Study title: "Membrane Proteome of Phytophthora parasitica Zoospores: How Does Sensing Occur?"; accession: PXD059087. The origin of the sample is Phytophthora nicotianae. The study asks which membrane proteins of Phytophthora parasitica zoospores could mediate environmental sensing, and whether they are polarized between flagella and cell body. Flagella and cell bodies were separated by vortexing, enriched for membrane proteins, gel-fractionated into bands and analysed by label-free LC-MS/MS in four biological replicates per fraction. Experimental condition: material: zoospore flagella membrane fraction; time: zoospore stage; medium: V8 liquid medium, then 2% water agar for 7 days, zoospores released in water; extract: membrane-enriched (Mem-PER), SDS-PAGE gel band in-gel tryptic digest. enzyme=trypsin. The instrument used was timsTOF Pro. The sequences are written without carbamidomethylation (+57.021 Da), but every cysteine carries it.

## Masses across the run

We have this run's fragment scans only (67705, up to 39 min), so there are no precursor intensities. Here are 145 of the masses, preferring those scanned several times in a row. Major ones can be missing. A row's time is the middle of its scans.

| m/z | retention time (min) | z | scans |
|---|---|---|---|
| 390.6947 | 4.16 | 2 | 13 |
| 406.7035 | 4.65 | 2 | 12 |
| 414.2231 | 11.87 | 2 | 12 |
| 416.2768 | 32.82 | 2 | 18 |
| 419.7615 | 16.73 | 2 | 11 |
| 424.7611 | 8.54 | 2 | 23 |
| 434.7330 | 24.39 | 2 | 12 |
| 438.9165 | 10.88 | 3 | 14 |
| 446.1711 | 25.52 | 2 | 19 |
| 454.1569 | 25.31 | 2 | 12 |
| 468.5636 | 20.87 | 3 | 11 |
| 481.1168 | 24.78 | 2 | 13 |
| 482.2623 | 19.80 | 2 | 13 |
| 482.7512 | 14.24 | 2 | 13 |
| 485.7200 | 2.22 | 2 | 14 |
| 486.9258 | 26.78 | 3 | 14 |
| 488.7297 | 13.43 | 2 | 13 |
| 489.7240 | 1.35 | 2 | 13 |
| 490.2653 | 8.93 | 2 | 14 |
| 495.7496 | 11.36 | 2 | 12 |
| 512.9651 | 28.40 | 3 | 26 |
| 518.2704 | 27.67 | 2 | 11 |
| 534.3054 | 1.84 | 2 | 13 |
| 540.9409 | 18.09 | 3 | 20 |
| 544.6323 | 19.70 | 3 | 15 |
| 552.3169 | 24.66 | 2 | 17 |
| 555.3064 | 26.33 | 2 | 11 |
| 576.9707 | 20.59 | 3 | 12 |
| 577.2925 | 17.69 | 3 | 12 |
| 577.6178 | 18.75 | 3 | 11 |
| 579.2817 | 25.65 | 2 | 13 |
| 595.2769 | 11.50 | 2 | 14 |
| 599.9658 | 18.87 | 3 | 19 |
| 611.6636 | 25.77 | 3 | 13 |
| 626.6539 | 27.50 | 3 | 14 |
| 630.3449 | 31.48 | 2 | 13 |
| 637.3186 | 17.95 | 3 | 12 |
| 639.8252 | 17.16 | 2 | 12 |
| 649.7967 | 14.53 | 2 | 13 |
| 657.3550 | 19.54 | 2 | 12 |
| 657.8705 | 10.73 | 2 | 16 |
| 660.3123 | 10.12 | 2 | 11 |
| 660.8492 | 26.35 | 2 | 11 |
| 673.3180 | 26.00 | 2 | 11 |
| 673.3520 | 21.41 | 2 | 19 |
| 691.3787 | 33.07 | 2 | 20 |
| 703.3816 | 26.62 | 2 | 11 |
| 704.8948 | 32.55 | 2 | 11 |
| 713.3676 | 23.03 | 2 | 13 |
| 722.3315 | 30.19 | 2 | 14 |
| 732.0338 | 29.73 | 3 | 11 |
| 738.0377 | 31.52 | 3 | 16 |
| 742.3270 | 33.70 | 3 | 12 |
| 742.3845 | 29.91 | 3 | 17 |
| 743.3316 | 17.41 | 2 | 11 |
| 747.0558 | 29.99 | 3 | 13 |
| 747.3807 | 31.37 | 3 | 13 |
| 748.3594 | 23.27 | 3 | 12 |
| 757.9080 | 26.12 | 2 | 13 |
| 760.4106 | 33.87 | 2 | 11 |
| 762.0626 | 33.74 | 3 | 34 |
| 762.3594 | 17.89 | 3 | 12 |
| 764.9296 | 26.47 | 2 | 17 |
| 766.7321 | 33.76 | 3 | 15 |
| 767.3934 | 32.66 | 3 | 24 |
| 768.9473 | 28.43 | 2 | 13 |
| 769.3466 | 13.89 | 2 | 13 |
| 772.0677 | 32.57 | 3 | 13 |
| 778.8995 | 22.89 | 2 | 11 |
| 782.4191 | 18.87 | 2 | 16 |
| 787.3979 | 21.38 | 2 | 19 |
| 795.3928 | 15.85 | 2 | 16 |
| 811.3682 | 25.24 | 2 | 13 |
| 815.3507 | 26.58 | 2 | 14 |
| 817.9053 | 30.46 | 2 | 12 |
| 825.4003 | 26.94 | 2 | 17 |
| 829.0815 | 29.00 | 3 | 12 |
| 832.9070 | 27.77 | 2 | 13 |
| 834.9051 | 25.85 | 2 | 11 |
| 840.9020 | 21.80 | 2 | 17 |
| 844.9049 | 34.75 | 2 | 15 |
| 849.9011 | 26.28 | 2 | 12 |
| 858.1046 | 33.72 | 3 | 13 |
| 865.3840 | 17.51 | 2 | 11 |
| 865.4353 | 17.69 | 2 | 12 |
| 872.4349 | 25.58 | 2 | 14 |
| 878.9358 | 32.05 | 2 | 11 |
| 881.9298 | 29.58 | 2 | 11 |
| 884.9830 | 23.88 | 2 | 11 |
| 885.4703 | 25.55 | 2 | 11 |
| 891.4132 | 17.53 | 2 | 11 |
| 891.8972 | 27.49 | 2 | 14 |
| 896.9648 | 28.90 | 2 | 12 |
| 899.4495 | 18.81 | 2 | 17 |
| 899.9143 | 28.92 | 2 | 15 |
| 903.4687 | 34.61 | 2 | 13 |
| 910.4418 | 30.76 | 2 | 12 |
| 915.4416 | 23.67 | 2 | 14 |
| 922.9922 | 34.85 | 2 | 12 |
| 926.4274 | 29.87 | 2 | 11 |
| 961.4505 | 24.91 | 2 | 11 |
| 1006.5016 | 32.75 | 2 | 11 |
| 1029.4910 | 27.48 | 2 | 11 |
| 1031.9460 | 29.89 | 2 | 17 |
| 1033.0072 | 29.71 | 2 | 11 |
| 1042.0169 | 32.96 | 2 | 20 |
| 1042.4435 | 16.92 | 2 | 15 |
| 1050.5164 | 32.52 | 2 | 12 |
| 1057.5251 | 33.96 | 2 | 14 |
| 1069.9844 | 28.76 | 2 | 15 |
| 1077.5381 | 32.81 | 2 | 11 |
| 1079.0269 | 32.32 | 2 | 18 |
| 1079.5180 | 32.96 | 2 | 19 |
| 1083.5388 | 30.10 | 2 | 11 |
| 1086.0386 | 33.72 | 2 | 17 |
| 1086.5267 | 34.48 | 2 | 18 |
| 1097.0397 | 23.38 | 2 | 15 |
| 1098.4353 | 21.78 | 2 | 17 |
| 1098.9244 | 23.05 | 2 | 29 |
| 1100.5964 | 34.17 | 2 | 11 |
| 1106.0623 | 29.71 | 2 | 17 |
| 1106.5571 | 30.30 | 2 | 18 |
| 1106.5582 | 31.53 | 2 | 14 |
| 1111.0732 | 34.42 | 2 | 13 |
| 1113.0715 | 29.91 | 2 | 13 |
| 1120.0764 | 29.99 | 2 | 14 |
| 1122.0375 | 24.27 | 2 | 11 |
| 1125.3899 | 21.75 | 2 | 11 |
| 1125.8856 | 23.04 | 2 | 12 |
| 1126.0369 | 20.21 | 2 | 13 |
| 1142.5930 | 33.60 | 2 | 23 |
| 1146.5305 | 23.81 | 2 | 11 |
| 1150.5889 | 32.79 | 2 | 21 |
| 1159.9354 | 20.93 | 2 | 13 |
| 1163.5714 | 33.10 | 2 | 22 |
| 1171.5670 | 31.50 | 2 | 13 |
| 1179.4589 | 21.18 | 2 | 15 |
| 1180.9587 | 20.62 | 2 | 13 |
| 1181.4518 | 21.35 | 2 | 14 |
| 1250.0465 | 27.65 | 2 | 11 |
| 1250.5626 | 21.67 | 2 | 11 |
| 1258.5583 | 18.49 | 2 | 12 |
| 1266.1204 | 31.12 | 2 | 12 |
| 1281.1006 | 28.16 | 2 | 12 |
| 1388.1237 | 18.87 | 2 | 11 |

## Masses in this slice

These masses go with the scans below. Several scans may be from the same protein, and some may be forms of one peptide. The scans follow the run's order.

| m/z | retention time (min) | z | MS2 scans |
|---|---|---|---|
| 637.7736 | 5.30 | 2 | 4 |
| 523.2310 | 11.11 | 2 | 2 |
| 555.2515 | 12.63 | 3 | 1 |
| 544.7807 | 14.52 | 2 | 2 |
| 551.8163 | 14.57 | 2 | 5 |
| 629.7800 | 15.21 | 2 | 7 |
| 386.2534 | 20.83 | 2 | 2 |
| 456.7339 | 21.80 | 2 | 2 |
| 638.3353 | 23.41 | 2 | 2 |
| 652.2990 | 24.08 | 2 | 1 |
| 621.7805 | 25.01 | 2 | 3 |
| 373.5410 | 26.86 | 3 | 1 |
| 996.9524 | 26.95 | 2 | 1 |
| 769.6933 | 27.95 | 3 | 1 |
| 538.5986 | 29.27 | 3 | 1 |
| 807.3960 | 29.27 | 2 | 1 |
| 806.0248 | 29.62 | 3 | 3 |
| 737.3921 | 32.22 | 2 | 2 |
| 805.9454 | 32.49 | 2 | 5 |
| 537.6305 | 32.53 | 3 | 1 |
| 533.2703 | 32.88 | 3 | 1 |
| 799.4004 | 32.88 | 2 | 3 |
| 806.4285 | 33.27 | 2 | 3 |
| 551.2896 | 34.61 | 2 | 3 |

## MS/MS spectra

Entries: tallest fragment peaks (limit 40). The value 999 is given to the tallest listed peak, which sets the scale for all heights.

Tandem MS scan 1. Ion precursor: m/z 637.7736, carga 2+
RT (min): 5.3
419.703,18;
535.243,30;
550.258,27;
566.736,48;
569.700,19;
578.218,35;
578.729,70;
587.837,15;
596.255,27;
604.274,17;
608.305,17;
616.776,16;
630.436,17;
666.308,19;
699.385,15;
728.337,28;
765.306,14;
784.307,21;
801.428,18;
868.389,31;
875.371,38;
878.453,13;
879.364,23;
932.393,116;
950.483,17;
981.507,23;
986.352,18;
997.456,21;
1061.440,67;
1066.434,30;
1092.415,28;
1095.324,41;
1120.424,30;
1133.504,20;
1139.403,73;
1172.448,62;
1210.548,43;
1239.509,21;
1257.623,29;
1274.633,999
Suggested sequence: AAAEGM(ox)FADM(ox)TK 0.90
Fragment ions:
728.34: y6
875.37: y7
932.39: y8
1061.44: y9
566.74: y10++
868.39: y8-CH4SO

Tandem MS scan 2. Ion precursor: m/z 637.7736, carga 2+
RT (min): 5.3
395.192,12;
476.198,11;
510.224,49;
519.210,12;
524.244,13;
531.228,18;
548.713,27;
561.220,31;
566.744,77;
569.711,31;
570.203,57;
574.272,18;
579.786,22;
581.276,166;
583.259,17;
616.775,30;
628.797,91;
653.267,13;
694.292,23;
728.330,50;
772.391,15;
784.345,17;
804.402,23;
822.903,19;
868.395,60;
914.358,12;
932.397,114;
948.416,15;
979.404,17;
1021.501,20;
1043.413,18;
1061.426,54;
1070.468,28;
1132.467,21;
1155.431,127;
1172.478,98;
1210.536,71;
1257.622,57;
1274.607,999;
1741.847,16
Same precursor as scan 1 and at about the same time. The peaks in common include scan 1's y6, y8, y9 and y10++.
Suggested sequence: AAAEGM(ox)FADM(ox)TK 0.99
Fragment ions:
395.19: y3
510.22: y4
728.33: y6
932.40: y8
1061.43: y9
531.23: y9++
1132.47: y10
566.74: y10++
694.29: b7
868.40: y8-CH4SO
914.36: y8-H2O
1043.41: y9-H2O

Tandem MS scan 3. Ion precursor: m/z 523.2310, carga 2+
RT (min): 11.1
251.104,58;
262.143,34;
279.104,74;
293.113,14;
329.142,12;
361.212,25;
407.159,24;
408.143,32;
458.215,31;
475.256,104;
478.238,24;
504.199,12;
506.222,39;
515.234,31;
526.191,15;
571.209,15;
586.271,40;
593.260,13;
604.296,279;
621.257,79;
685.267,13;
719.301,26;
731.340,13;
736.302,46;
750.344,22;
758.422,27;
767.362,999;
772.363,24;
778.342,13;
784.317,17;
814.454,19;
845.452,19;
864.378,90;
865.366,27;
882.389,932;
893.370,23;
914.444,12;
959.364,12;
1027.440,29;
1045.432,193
Suggested sequence: YDYENVDK 0.99
Fragment ions:
262.14: y2
361.21: y3
475.26: y4
604.30: y5
767.36: y6
882.39: y7
279.10: b2
571.21: b4
784.32: b6
750.34: y6-NH3
864.38: y7-H2O
865.37: y7-NH3
251.10: a2
293.11: int(YE)
407.16: int(YEN)
408.14: int(DYE)

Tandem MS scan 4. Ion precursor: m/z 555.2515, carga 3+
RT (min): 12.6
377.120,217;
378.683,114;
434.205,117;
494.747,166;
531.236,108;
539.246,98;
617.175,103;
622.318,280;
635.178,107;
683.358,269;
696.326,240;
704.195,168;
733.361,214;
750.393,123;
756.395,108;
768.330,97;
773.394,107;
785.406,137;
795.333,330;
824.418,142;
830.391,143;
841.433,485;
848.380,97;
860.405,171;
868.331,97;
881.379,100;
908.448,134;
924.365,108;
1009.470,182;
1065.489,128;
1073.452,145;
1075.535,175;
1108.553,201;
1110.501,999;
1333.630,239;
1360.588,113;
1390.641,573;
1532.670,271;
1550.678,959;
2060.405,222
Suggested sequence: ICGEESFGTGSNHIR 0.90
Fragment ions:
683.36: y6
841.43: y8
1075.54: y10
1333.63: y12
1390.64: y13
1550.68: y14
1532.67: y14-H2O

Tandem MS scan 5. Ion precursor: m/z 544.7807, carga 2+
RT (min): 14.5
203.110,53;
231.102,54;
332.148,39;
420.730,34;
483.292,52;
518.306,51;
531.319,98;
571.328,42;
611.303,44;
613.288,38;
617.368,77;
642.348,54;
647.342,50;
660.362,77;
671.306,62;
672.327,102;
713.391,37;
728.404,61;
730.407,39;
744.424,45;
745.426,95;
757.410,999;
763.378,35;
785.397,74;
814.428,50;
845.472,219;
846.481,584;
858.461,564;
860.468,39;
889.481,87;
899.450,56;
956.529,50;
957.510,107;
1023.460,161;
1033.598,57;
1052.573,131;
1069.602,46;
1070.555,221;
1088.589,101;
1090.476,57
Suggested sequence: TETPEGLDVK 0.80; else something else 0.20
Fragment ions:
531.32: y5
660.36: y6
757.41: y7
858.46: y8
231.10: b2
332.15: b3
642.35: y6-H2O
420.73: y8-H2O++

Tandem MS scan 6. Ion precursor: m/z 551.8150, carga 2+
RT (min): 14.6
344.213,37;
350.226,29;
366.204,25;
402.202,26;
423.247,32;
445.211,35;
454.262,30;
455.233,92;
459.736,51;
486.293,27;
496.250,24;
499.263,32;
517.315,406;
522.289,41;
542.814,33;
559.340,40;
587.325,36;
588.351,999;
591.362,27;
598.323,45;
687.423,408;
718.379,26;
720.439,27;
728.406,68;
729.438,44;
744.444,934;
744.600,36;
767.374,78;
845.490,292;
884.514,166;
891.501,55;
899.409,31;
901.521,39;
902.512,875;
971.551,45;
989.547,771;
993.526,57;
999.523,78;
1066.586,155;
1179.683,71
Suggested sequence: LSGTGVAGATIR 0.99
Fragment ions:
517.32: y5
588.35: y6
687.42: y7
344.21: y7++
744.44: y8
845.49: y9
423.25: y9++
902.51: y10
989.55: y11
884.51: y10-H2O
542.81: precursor-H2O++

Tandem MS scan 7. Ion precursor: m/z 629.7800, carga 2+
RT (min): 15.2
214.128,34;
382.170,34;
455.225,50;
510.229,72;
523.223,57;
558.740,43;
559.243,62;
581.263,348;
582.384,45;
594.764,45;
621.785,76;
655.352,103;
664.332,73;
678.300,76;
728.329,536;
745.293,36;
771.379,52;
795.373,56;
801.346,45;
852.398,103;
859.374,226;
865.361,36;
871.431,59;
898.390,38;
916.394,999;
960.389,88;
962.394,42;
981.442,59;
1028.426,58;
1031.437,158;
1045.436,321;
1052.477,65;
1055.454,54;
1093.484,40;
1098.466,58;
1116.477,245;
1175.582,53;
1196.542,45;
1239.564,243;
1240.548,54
Against scan 1, the neutral mass is about 15.99 Da lighter. The peaks in common include that scan's y6. Moved by the same mass, divided by the ion's charge: that scan's y7 to 859.37, y8 to 916.39, y9 to 1045.44, y10++ to 558.74.
Suggested sequence: AAAEGMFADM(ox)TK 0.99
Fragment ions:
510.23: y4
581.26: y5
728.33: y6
859.37: y7
916.39: y8
1045.44: y9
523.22: y9++
1116.48: y10
558.74: y10++
678.30: b7
664.33: y6-CH4SO
795.37: y7-CH4SO
852.40: y8-CH4SO
898.39: y8-H2O
981.44: y9-CH4SO
1052.48: y10-CH4SO
1098.47: y10-H2O
382.17: b5-H2O

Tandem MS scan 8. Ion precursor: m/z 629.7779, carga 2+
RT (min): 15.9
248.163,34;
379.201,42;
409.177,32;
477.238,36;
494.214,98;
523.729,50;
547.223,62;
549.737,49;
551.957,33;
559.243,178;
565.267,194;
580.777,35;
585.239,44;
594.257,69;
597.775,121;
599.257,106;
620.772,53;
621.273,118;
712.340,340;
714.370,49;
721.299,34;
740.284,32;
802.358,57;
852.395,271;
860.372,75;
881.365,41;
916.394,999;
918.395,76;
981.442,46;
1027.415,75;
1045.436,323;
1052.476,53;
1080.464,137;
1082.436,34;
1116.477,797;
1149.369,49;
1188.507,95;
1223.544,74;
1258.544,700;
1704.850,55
The same precursor as scan 7. A modification may sit on another residue here, which would move the fragments between the two sites. The peaks in common include scan 7's y8, y9 and y10.
Suggested sequence: AAAEGM(ox)FADMTK 0.99
Fragment ions:
248.16: y2
379.20: y3
565.27: y5
712.34: y6
916.39: y8
1045.44: y9
1116.48: y10
594.26: y11++
547.22: b6
852.40: y8-CH4SO
981.44: y9-CH4SO
1027.42: y9-H2O
1052.48: y10-CH4SO
549.74: y10-H2O++
597.78: precursor-CH4SO++
620.77: precursor-H2O++
621.27: precursor-NH3++
1258.54: precursor

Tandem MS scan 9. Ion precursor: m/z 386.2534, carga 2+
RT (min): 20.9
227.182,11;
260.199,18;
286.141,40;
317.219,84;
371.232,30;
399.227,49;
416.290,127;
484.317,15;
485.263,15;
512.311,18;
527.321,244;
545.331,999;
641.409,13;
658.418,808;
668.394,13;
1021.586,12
Suggested sequence: LIEVGLK 0.95
Fragment ions:
260.20: y2
317.22: y3
416.29: y4
545.33: y5
658.42: y6
512.31: b5
527.32: y5-H2O
484.32: a5
286.14: int(EVG)
399.23: int(IEVG)

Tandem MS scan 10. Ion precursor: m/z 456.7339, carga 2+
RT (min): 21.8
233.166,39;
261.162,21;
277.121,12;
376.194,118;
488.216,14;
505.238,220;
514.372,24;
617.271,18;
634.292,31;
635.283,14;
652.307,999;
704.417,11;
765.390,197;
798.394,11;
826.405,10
Suggested sequence: FLFEGGSR 0.99
Fragment ions:
376.19: y4
505.24: y5
652.31: y6
765.39: y7
261.16: b2
488.22: y5-NH3
634.29: y6-H2O
635.28: y6-NH3
233.17: a2
277.12: int(FE)

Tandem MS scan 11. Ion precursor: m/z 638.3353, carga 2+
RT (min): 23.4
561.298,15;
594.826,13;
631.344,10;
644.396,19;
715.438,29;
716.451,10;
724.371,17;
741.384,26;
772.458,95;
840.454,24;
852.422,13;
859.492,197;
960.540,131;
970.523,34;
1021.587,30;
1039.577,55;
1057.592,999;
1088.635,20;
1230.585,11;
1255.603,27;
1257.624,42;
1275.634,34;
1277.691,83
Suggested sequence: SMPTSGAVDLVAK 0.99
Fragment ions:
644.40: y6
715.44: y7
772.46: y8
859.49: y9
960.54: y10
1057.59: y11
594.83: y12++
1039.58: y11-H2O

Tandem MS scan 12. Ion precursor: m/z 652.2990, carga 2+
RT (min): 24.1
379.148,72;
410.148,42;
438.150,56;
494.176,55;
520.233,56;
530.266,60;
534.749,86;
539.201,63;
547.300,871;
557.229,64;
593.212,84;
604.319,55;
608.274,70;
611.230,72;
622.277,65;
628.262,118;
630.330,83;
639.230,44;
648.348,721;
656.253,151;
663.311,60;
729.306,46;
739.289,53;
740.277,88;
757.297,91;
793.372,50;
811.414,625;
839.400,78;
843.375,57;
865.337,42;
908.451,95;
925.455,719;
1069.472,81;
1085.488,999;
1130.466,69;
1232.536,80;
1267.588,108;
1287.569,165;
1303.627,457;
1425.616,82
Suggested sequence: AFCNYTPFQR 0.99
Fragment ions:
547.30: y4
648.35: y5
811.41: y6
925.46: y7
1085.49: y8
1232.54: y9
379.15: b3
656.25: b5
757.30: b6
530.27: y4-NH3
630.33: y5-H2O
608.27: y9-NH3++
639.23: b5-NH3
739.29: b6-H2O
740.28: b6-NH3
729.31: a6

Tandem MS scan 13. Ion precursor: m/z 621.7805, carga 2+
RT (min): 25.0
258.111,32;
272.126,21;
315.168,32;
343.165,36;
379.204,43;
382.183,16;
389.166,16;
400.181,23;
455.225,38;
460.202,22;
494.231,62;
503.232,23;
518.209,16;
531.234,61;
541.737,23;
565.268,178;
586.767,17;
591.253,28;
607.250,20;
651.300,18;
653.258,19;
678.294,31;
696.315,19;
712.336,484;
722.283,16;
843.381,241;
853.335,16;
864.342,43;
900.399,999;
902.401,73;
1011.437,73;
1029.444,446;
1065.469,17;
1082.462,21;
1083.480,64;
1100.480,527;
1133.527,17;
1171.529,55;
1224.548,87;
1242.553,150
Compared with scan 8, this peptide measures about 15.99 Da lighter. The peaks in common include that scan's y3, y5 and y6. Moved by the same mass: that scan's y8 to 900.40, y9 to 1029.44, y10 to 1100.48.
Suggested sequence: AAAEGMFADMTK 0.99
Fragment ions:
379.20: y3
494.23: y4
565.27: y5
712.34: y6
843.38: y7
900.40: y8
1029.44: y9
1100.48: y10
1171.53: y11
343.17: b4
400.18: b5
678.29: b7
1011.44: y9-H2O
1082.46: y10-H2O
541.74: y10-H2O++
315.17: a4
1242.55: precursor
258.11: int(AEG)
272.13: int(AAE)

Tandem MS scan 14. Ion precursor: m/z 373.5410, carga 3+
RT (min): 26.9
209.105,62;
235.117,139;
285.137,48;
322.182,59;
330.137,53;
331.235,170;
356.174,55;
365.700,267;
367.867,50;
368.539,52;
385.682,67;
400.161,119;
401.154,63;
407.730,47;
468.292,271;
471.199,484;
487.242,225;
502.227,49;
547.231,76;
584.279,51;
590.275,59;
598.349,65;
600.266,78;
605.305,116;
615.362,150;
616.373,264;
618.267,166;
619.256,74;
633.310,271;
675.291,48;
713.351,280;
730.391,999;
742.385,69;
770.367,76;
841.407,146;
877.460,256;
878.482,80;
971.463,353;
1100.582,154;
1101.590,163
Suggested sequence: QIFDFHAIK 0.99
Fragment ions:
331.24: y3
468.29: y4
615.36: y5
730.39: y6
365.70: y6++
877.46: y7
633.31: b5-H2O
770.37: b6-H2O
385.68: b6-H2O++
841.41: b7-H2O
367.87: precursor-NH3+++
209.11: int(HA)
285.14: int(FH)
356.17: int(FHA)
400.16: int(DFH)
471.20: int(DFHA)
547.23: int(FDFH)

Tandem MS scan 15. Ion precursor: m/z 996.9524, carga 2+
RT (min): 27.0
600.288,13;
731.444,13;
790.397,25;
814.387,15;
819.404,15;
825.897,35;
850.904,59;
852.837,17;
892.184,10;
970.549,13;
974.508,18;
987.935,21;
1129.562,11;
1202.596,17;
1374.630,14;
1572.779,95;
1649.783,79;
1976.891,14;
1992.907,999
Suggested sequence: YEEPTGNLDQ(deam)NAAEALEK 0.25; else YEEPTGNLDQN(deam)AAEALEK 0.25; else something else 0.50
The fragments leave the site open.
Fragment ions, assuming the first:
1202.60: y11
850.90: y16++
987.94: precursor-H2O++
1992.91: precursor

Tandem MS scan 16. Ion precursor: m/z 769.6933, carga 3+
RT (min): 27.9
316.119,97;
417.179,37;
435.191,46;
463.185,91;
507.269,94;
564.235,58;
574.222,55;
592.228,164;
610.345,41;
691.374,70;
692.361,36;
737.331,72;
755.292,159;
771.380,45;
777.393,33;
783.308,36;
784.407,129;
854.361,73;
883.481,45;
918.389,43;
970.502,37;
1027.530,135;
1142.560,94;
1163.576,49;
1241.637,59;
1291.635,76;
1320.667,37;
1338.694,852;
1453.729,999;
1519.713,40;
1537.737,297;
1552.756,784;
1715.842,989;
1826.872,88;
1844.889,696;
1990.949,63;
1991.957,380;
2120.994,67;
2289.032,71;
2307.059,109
Suggested sequence: ADEFEYVDPVDGSVSSHQGIR 0.99
Fragment ions:
610.35: y5
784.41: y7
883.48: y8
970.50: y9
1027.53: y10
1142.56: y11
1241.64: y12
1338.69: y13
1453.73: y14
1552.76: y15
1715.84: y16
1844.89: y17
1991.96: y18
2120.99: y19
316.12: b3
463.19: b4
592.23: b5
755.29: b6
854.36: b7
1320.67: y13-H2O
1826.87: y17-H2O
574.22: b5-H2O
435.19: a4
564.24: a5
2307.06: precursor

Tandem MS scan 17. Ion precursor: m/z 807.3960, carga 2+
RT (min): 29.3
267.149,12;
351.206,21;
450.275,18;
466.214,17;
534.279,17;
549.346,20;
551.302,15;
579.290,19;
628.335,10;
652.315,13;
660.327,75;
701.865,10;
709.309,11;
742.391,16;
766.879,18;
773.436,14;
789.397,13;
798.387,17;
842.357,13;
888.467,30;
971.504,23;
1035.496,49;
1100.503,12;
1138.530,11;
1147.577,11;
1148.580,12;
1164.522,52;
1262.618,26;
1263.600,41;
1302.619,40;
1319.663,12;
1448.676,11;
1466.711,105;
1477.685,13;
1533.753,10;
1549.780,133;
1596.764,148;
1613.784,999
Suggested sequence: FFGNLM(ox)DSHVVFGK 0.99
Fragment ions:
351.21: y3
450.28: y4
549.35: y5
773.44: y7
888.47: y8
1035.50: y9
1148.58: y10
1262.62: y11
1319.66: y12
660.33: y12++
1466.71: y13
466.21: b4
579.29: b5
1164.52: b10
1263.60: b11
971.50: y9-CH4SO
1302.62: y12-NH3
1448.68: y13-H2O
709.31: b6-NH3
267.15: a2
551.30: a5
798.39: precursor-H2O++
1613.78: precursor

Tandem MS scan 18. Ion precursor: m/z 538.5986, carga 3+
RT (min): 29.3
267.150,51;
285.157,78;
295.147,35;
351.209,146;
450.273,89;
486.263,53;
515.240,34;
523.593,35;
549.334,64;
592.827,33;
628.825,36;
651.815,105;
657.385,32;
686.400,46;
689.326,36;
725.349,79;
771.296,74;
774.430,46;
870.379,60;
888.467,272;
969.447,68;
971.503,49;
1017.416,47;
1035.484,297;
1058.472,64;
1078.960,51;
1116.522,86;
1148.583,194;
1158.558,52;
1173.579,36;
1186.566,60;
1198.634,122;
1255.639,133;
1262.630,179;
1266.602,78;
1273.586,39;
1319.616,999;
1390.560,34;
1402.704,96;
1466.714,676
The same neutral mass as scan 17, in a different charge state and at about the same time. Recurring here: scan 17's y3, y4, y5, y8, y9, y10, y11 and y13.
Suggested sequence: FFGNLM(ox)DSHVVFGK 0.99
Fragment ions:
351.21: y3
450.27: y4
549.33: y5
686.40: y6
888.47: y8
1035.48: y9
1148.58: y10
1262.63: y11
1319.62: y12
1466.71: y13
295.15: b2
971.50: y9-CH4SO
1198.63: y11-CH4SO
651.82: y12-NH3++
725.35: b13-H2O++
267.15: a2
285.16: int(GNL)

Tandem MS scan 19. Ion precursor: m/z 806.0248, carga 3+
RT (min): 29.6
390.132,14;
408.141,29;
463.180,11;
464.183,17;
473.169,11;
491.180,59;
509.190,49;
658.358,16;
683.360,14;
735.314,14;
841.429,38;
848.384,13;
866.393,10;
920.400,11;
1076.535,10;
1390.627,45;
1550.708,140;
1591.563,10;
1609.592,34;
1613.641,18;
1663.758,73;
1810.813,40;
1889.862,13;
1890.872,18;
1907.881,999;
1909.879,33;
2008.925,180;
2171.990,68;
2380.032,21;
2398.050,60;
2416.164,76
Compared with scan 4, the neutral mass is about 752.32 Da heavier. Recurring here: that scan's y6, y8 and y13.
Suggested sequence: EDYTPFICGEESFGTGSNHIR 0.90
Fragment ions:
683.36: y6
841.43: y8
1390.63: y13
1663.76: y15
1810.81: y16
1907.88: y17
2008.93: y18
2171.99: y19
408.14: b3
509.19: b4
866.39: b7
1889.86: y17-H2O
390.13: b3-H2O
491.18: b4-H2O
848.38: b7-H2O
1890.87: y17-H2O M+1

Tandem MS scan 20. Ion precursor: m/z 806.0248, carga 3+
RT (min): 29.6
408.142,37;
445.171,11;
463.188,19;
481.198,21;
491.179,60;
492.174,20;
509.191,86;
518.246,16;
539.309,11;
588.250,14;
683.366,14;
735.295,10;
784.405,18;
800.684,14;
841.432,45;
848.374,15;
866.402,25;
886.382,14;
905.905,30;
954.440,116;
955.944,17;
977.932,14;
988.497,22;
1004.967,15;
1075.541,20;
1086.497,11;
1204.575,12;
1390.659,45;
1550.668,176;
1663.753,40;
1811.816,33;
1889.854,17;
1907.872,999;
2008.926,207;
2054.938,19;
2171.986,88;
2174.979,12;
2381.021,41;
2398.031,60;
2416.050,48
The same precursor as scan 19 and at about the same time. Recurring here: scan 19's b4, b7, y6, y8, y15, y17, y18 and y19.
Suggested sequence: EDYTPFICGEESFGTGSNHIR 0.99
Fragment ions:
539.31: y4
683.37: y6
784.41: y7
841.43: y8
988.50: y9
1075.54: y10
1204.58: y11
1390.66: y13
1550.67: y14
1663.75: y15
905.91: y16++
1907.87: y17
954.44: y17++
2008.93: y18
1004.97: y18++
2171.99: y19
1086.50: y19++
408.14: b3
509.19: b4
866.40: b7
1889.85: y17-H2O
491.18: b4-H2O
735.30: b6-H2O
848.37: b7-H2O
481.20: a4
2416.05: precursor
518.25: int(PFIC)

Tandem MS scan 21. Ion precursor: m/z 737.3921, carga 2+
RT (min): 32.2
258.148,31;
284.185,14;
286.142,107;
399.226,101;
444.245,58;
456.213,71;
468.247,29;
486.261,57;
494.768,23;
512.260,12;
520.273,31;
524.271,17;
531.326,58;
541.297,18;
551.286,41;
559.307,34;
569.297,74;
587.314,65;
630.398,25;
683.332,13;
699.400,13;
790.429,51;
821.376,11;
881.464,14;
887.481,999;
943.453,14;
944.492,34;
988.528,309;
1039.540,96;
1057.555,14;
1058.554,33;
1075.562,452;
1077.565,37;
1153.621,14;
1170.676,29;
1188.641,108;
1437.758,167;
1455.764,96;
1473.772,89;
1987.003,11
Suggested sequence: DGLLSTPCVSAVVR 0.99
Fragment ions:
531.33: y5
630.40: y6
790.43: y7
887.48: y8
444.25: y8++
988.53: y9
494.77: y9++
1075.56: y10
1188.64: y11
286.14: b3
399.23: b4
486.26: b5
587.31: b6
943.45: b9
1057.56: y10-H2O
468.25: b5-H2O
569.30: b6-H2O
258.15: a3
1473.77: precursor

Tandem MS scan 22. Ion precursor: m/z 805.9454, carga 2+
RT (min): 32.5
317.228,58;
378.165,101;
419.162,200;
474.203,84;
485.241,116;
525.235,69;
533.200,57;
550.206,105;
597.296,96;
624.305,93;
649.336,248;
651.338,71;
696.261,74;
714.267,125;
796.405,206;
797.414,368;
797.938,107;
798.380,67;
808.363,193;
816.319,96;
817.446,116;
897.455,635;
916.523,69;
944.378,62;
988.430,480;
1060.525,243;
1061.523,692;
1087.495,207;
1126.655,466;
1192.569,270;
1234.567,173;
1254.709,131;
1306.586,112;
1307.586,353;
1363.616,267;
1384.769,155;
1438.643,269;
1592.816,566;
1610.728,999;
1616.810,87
Suggested sequence: QVEGAPLVTVEDVVR 0.90
Fragment ions:
817.45: y7
916.52: y8
1126.66: y10
1254.71: y12
485.24: b5
797.41: precursor-NH3++
Looks chimeric with: TAMDMYTFCTALGK, charge 2, m/z 805.36; its peaks: b4 419.16, b5 550.21, y6 649.34, y7 796.41, y8 897.46, y9 1060.53, y11 1306.59

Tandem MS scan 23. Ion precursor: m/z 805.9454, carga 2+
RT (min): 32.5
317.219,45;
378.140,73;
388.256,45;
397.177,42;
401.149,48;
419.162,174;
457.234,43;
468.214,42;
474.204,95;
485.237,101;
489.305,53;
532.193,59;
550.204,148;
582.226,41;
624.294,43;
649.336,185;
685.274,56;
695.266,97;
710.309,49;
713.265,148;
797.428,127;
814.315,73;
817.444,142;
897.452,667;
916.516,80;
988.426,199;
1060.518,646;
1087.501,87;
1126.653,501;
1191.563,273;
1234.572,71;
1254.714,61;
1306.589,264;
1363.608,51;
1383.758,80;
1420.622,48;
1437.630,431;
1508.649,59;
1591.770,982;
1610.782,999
The same precursor as scan 22 and at about the same time. The peaks in common include scan 22's b5, y7, y8, y10 and y12.
Suggested sequence: QVEGAPLVTVEDVVR 0.90
Fragment ions:
817.44: y7
916.52: y8
1126.65: y10
1254.71: y12
1383.76: y13
485.24: b5
397.18: b4-NH3
468.21: b5-NH3
797.43: precursor-NH3++
Looks chimeric with: TAMDMYTFCTALGK, charge 2, m/z 805.36; its peaks: y3 317.22, y4 388.26, b4 419.16, y5 489.31, b5 550.20, y6 649.34, b6 713.27, b7 814.32, y8 897.45, y9 1060.52, y10 1191.56, y11 1306.59, y12 1437.63

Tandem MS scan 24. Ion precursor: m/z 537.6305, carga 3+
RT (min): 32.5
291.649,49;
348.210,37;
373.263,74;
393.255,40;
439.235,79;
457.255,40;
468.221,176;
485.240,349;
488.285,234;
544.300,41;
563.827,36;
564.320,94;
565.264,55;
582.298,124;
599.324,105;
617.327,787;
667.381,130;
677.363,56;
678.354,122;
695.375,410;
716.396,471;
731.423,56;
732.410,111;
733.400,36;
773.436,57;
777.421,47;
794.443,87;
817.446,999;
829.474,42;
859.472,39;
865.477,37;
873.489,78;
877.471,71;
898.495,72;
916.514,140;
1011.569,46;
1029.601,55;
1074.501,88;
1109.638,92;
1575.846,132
The same neutral mass as scan 22, at another charge and at about the same time. Shared peaks include scan 22's b5, y7 and y8.
Suggested sequence: QVEGAPLVTVEDVVR 0.99
Fragment ions:
488.29: y4
617.33: y5
716.40: y6
817.45: y7
916.51: y8
1029.60: y9
563.83: y10++
485.24: b5
582.30: b6
695.38: b7
794.44: b8
599.32: y5-H2O
898.50: y8-H2O
1109.64: y10-NH3
733.40: y14-NH3++
565.26: b6-NH3
677.36: b7-H2O
678.35: b7-NH3
777.42: b8-NH3
667.38: a7

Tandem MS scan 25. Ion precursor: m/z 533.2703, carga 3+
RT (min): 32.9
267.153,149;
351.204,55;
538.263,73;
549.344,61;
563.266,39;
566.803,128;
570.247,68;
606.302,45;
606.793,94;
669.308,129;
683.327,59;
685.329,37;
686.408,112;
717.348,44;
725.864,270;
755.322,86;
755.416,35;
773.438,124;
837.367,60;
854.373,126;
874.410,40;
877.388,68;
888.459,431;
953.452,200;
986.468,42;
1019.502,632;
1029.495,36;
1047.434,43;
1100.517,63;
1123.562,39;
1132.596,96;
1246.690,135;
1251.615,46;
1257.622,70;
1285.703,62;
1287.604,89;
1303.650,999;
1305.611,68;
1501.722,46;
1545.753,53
Compared with scan 18, the neutral mass is about 15.98 Da lighter. Recurring here: that scan's y3, y5, y6 and y8. Moved by the same mass: that scan's y9 to 1019.50, y10 to 1132.60, y12 to 1303.65.
Suggested sequence: FFGNLMDSHVVFGK 0.99
Fragment ions:
351.20: y3
549.34: y5
686.41: y6
773.44: y7
888.46: y8
1019.50: y9
1132.60: y10
566.80: y10++
1303.65: y12
725.86: y13++
755.42: y7-H2O
717.35: b13-H2O++
267.15: a2

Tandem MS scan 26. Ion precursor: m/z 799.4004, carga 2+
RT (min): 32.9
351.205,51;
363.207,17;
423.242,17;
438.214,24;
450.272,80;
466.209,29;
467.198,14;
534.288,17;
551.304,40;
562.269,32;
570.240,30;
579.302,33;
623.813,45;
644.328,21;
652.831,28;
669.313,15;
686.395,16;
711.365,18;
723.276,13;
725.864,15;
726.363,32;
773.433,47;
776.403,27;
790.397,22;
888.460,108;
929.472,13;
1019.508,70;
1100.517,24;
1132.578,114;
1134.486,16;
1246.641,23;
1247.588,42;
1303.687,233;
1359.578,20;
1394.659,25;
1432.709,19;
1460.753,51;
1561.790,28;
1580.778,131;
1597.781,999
Same neutral mass as scan 25, in a different charge state and at about the same time. Shared peaks include scan 25's y3, y6, y7, y8, y9, y10 and y13++.
Suggested sequence: FFGNLMDSHVVFGK 0.99
Fragment ions:
351.21: y3
450.27: y4
686.40: y6
773.43: y7
888.46: y8
1019.51: y9
1132.58: y10
1246.64: y11
623.81: y11++
725.86: y13++
466.21: b4
579.30: b5
1247.59: b11
1394.66: b12
1432.71: y13-H2O
562.27: b5-NH3
438.21: a4
790.40: precursor-H2O++
1597.78: precursor

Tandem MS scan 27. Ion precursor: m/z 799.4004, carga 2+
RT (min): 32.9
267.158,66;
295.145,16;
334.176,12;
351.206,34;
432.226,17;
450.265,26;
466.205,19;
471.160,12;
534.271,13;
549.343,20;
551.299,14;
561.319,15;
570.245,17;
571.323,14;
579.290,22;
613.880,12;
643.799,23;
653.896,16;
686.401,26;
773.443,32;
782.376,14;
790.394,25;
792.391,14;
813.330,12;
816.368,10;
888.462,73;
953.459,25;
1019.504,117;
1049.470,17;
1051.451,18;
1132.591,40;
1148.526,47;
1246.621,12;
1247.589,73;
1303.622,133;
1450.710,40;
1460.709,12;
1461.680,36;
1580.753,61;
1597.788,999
The same precursor as scan 26 and at about the same time. The peaks in common include scan 26's y3, y4, y6, y7, y8, y9, y10 and y11.
Suggested sequence: FFGNLMDSHVVFGK 0.99
Fragment ions:
351.21: y3
450.27: y4
549.34: y5
686.40: y6
773.44: y7
888.46: y8
1019.50: y9
1132.59: y10
1246.62: y11
1303.62: y12
1450.71: y13
295.15: b2
466.21: b4
579.29: b5
1049.47: b9
1148.53: b10
1247.59: b11
334.18: y3-NH3
551.30: a5
790.39: precursor-H2O++
1597.79: precursor
432.23: int(FGNL)

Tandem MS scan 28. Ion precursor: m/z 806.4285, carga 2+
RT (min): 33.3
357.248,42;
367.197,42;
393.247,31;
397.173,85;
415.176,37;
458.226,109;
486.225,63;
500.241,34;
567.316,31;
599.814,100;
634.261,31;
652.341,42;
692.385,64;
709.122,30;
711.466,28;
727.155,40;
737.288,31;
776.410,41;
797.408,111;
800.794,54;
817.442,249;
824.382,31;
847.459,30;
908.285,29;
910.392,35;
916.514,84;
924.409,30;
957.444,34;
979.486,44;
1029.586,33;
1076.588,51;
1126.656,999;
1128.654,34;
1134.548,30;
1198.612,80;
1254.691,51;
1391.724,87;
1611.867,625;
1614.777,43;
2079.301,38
Compared with scan 22, the neutral mass is about 0.97 Da heavier. The peaks in common include that scan's y7, y8, y10 and y12.
Suggested sequence: Q(deam)VEGAPLVTVEDVVR 0.90
Fragment ions:
817.44: y7
916.51: y8
1029.59: y9
1126.66: y10
1254.69: y12
692.39: y13++
415.18: b4
486.23: b5
397.17: b4-H2O
458.23: a5
1611.87: precursor

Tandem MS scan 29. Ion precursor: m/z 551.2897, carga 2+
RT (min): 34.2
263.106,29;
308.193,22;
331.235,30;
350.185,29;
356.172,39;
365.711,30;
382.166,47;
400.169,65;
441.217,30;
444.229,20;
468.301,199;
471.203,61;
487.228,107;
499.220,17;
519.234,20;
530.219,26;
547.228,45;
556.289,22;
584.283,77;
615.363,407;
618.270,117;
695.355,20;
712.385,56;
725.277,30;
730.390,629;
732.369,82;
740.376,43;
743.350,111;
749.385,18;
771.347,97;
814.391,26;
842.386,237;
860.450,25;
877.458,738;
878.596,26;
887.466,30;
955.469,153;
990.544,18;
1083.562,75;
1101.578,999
Relative to scan 14, the neutral mass is about 17.04 Da lighter. Shared peaks include scan 14's y3, y5, y6 and y7.
Suggested sequence: (pyro)-QIFDFHAIK 0.99
Fragment ions:
331.24: y3
615.36: y5
730.39: y6
877.46: y7
990.54: y8
771.35: b6
842.39: b7
955.47: b8
712.39: y6-H2O
743.35: a6
814.39: a7
1101.58: precursor
356.17: int(FHA)
471.20: int(DFHA)
547.23: int(FDFH)

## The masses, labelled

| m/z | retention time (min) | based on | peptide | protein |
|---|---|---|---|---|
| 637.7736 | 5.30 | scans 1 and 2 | AAAEGM(ox)FADM(ox)TK | Uncharacterized protein (W2MGI8) |
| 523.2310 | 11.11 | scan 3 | YDYENVDK | Uncharacterized protein (W2MGI8) |
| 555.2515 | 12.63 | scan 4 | ICGEESFGTGSNHIR | Uncharacterized protein (W2MGI8) |
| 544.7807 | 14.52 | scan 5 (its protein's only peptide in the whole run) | TETPEGLDVK (uncertain) | Oxidoreductase (W2H7L7), if the peptide is right (rests on one peptide) |
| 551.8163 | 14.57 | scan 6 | LSGTGVAGATIR | Uncharacterized protein (W2MGI8) |
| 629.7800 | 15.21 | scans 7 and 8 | AAAEGM(ox)FADMTK | Uncharacterized protein (W2MGI8) |
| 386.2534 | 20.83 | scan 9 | LIEVGLK | Uncharacterized protein (W2MGI8) |
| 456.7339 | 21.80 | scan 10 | FLFEGGSR | Uncharacterized protein (W2MGI8) |
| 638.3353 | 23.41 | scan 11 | SMPTSGAVDLVAK | Uncharacterized protein (W2MGI8) |
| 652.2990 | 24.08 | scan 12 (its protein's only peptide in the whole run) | AFCNYTPFQR | non-specific serine/threonine protein kinase (W2FK85) (rests on one peptide) |
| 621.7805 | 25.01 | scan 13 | AAAEGMFADMTK | Uncharacterized protein (W2MGI8) |
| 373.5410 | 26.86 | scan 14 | QIFDFHAIK | Uncharacterized protein (W2MGI8) |
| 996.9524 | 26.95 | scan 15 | YEEPTGNLDQ(deam)NAAEALEK (only a guess) | Uncharacterized protein (W2MGI8), if the peptide is right |
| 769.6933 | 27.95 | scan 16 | ADEFEYVDPVDGSVSSHQGIR | Uncharacterized protein (W2MGI8) |
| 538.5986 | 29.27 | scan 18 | FFGNLM(ox)DSHVVFGK | Uncharacterized protein (W2MGI8) |
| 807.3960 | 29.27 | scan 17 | FFGNLM(ox)DSHVVFGK | Uncharacterized protein (W2MGI8) |
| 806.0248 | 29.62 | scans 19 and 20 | EDYTPFICGEESFGTGSNHIR | Uncharacterized protein (W2MGI8) |
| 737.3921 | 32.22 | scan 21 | DGLLSTPCVSAVVR | Uncharacterized protein (W2MGI8) |
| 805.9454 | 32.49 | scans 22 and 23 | QVEGAPLVTVEDVVR | Uncharacterized protein (W2MGI8) |
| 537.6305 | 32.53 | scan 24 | QVEGAPLVTVEDVVR | Uncharacterized protein (W2MGI8) |
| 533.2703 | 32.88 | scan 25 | FFGNLMDSHVVFGK | Uncharacterized protein (W2MGI8) |
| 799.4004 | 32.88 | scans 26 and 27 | FFGNLMDSHVVFGK | Uncharacterized protein (W2MGI8) |
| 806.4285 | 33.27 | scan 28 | Q(deam)VEGAPLVTVEDVVR | Uncharacterized protein (W2MGI8) |
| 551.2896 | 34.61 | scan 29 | (pyro)-QIFDFHAIK | Uncharacterized protein (W2MGI8) |

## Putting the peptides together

- Scans 1, 2, 3, 4, 6, 7, 8, 9, 10, 11, 13, 14, 16, 17, 18, 19, 20, 21, 22, 23, 24, 25, 26, 27, 28 and 29: 13 peptides of Uncharacterized protein (L914_17635, W2MGI8). These scans cover residues 600-613, 715-723, 857-869, 884-918, 937-951, 965-984, 1001-1029, 1034-1045 and 1069-1075 of its 1092 residues. Scan 15 may belong here too.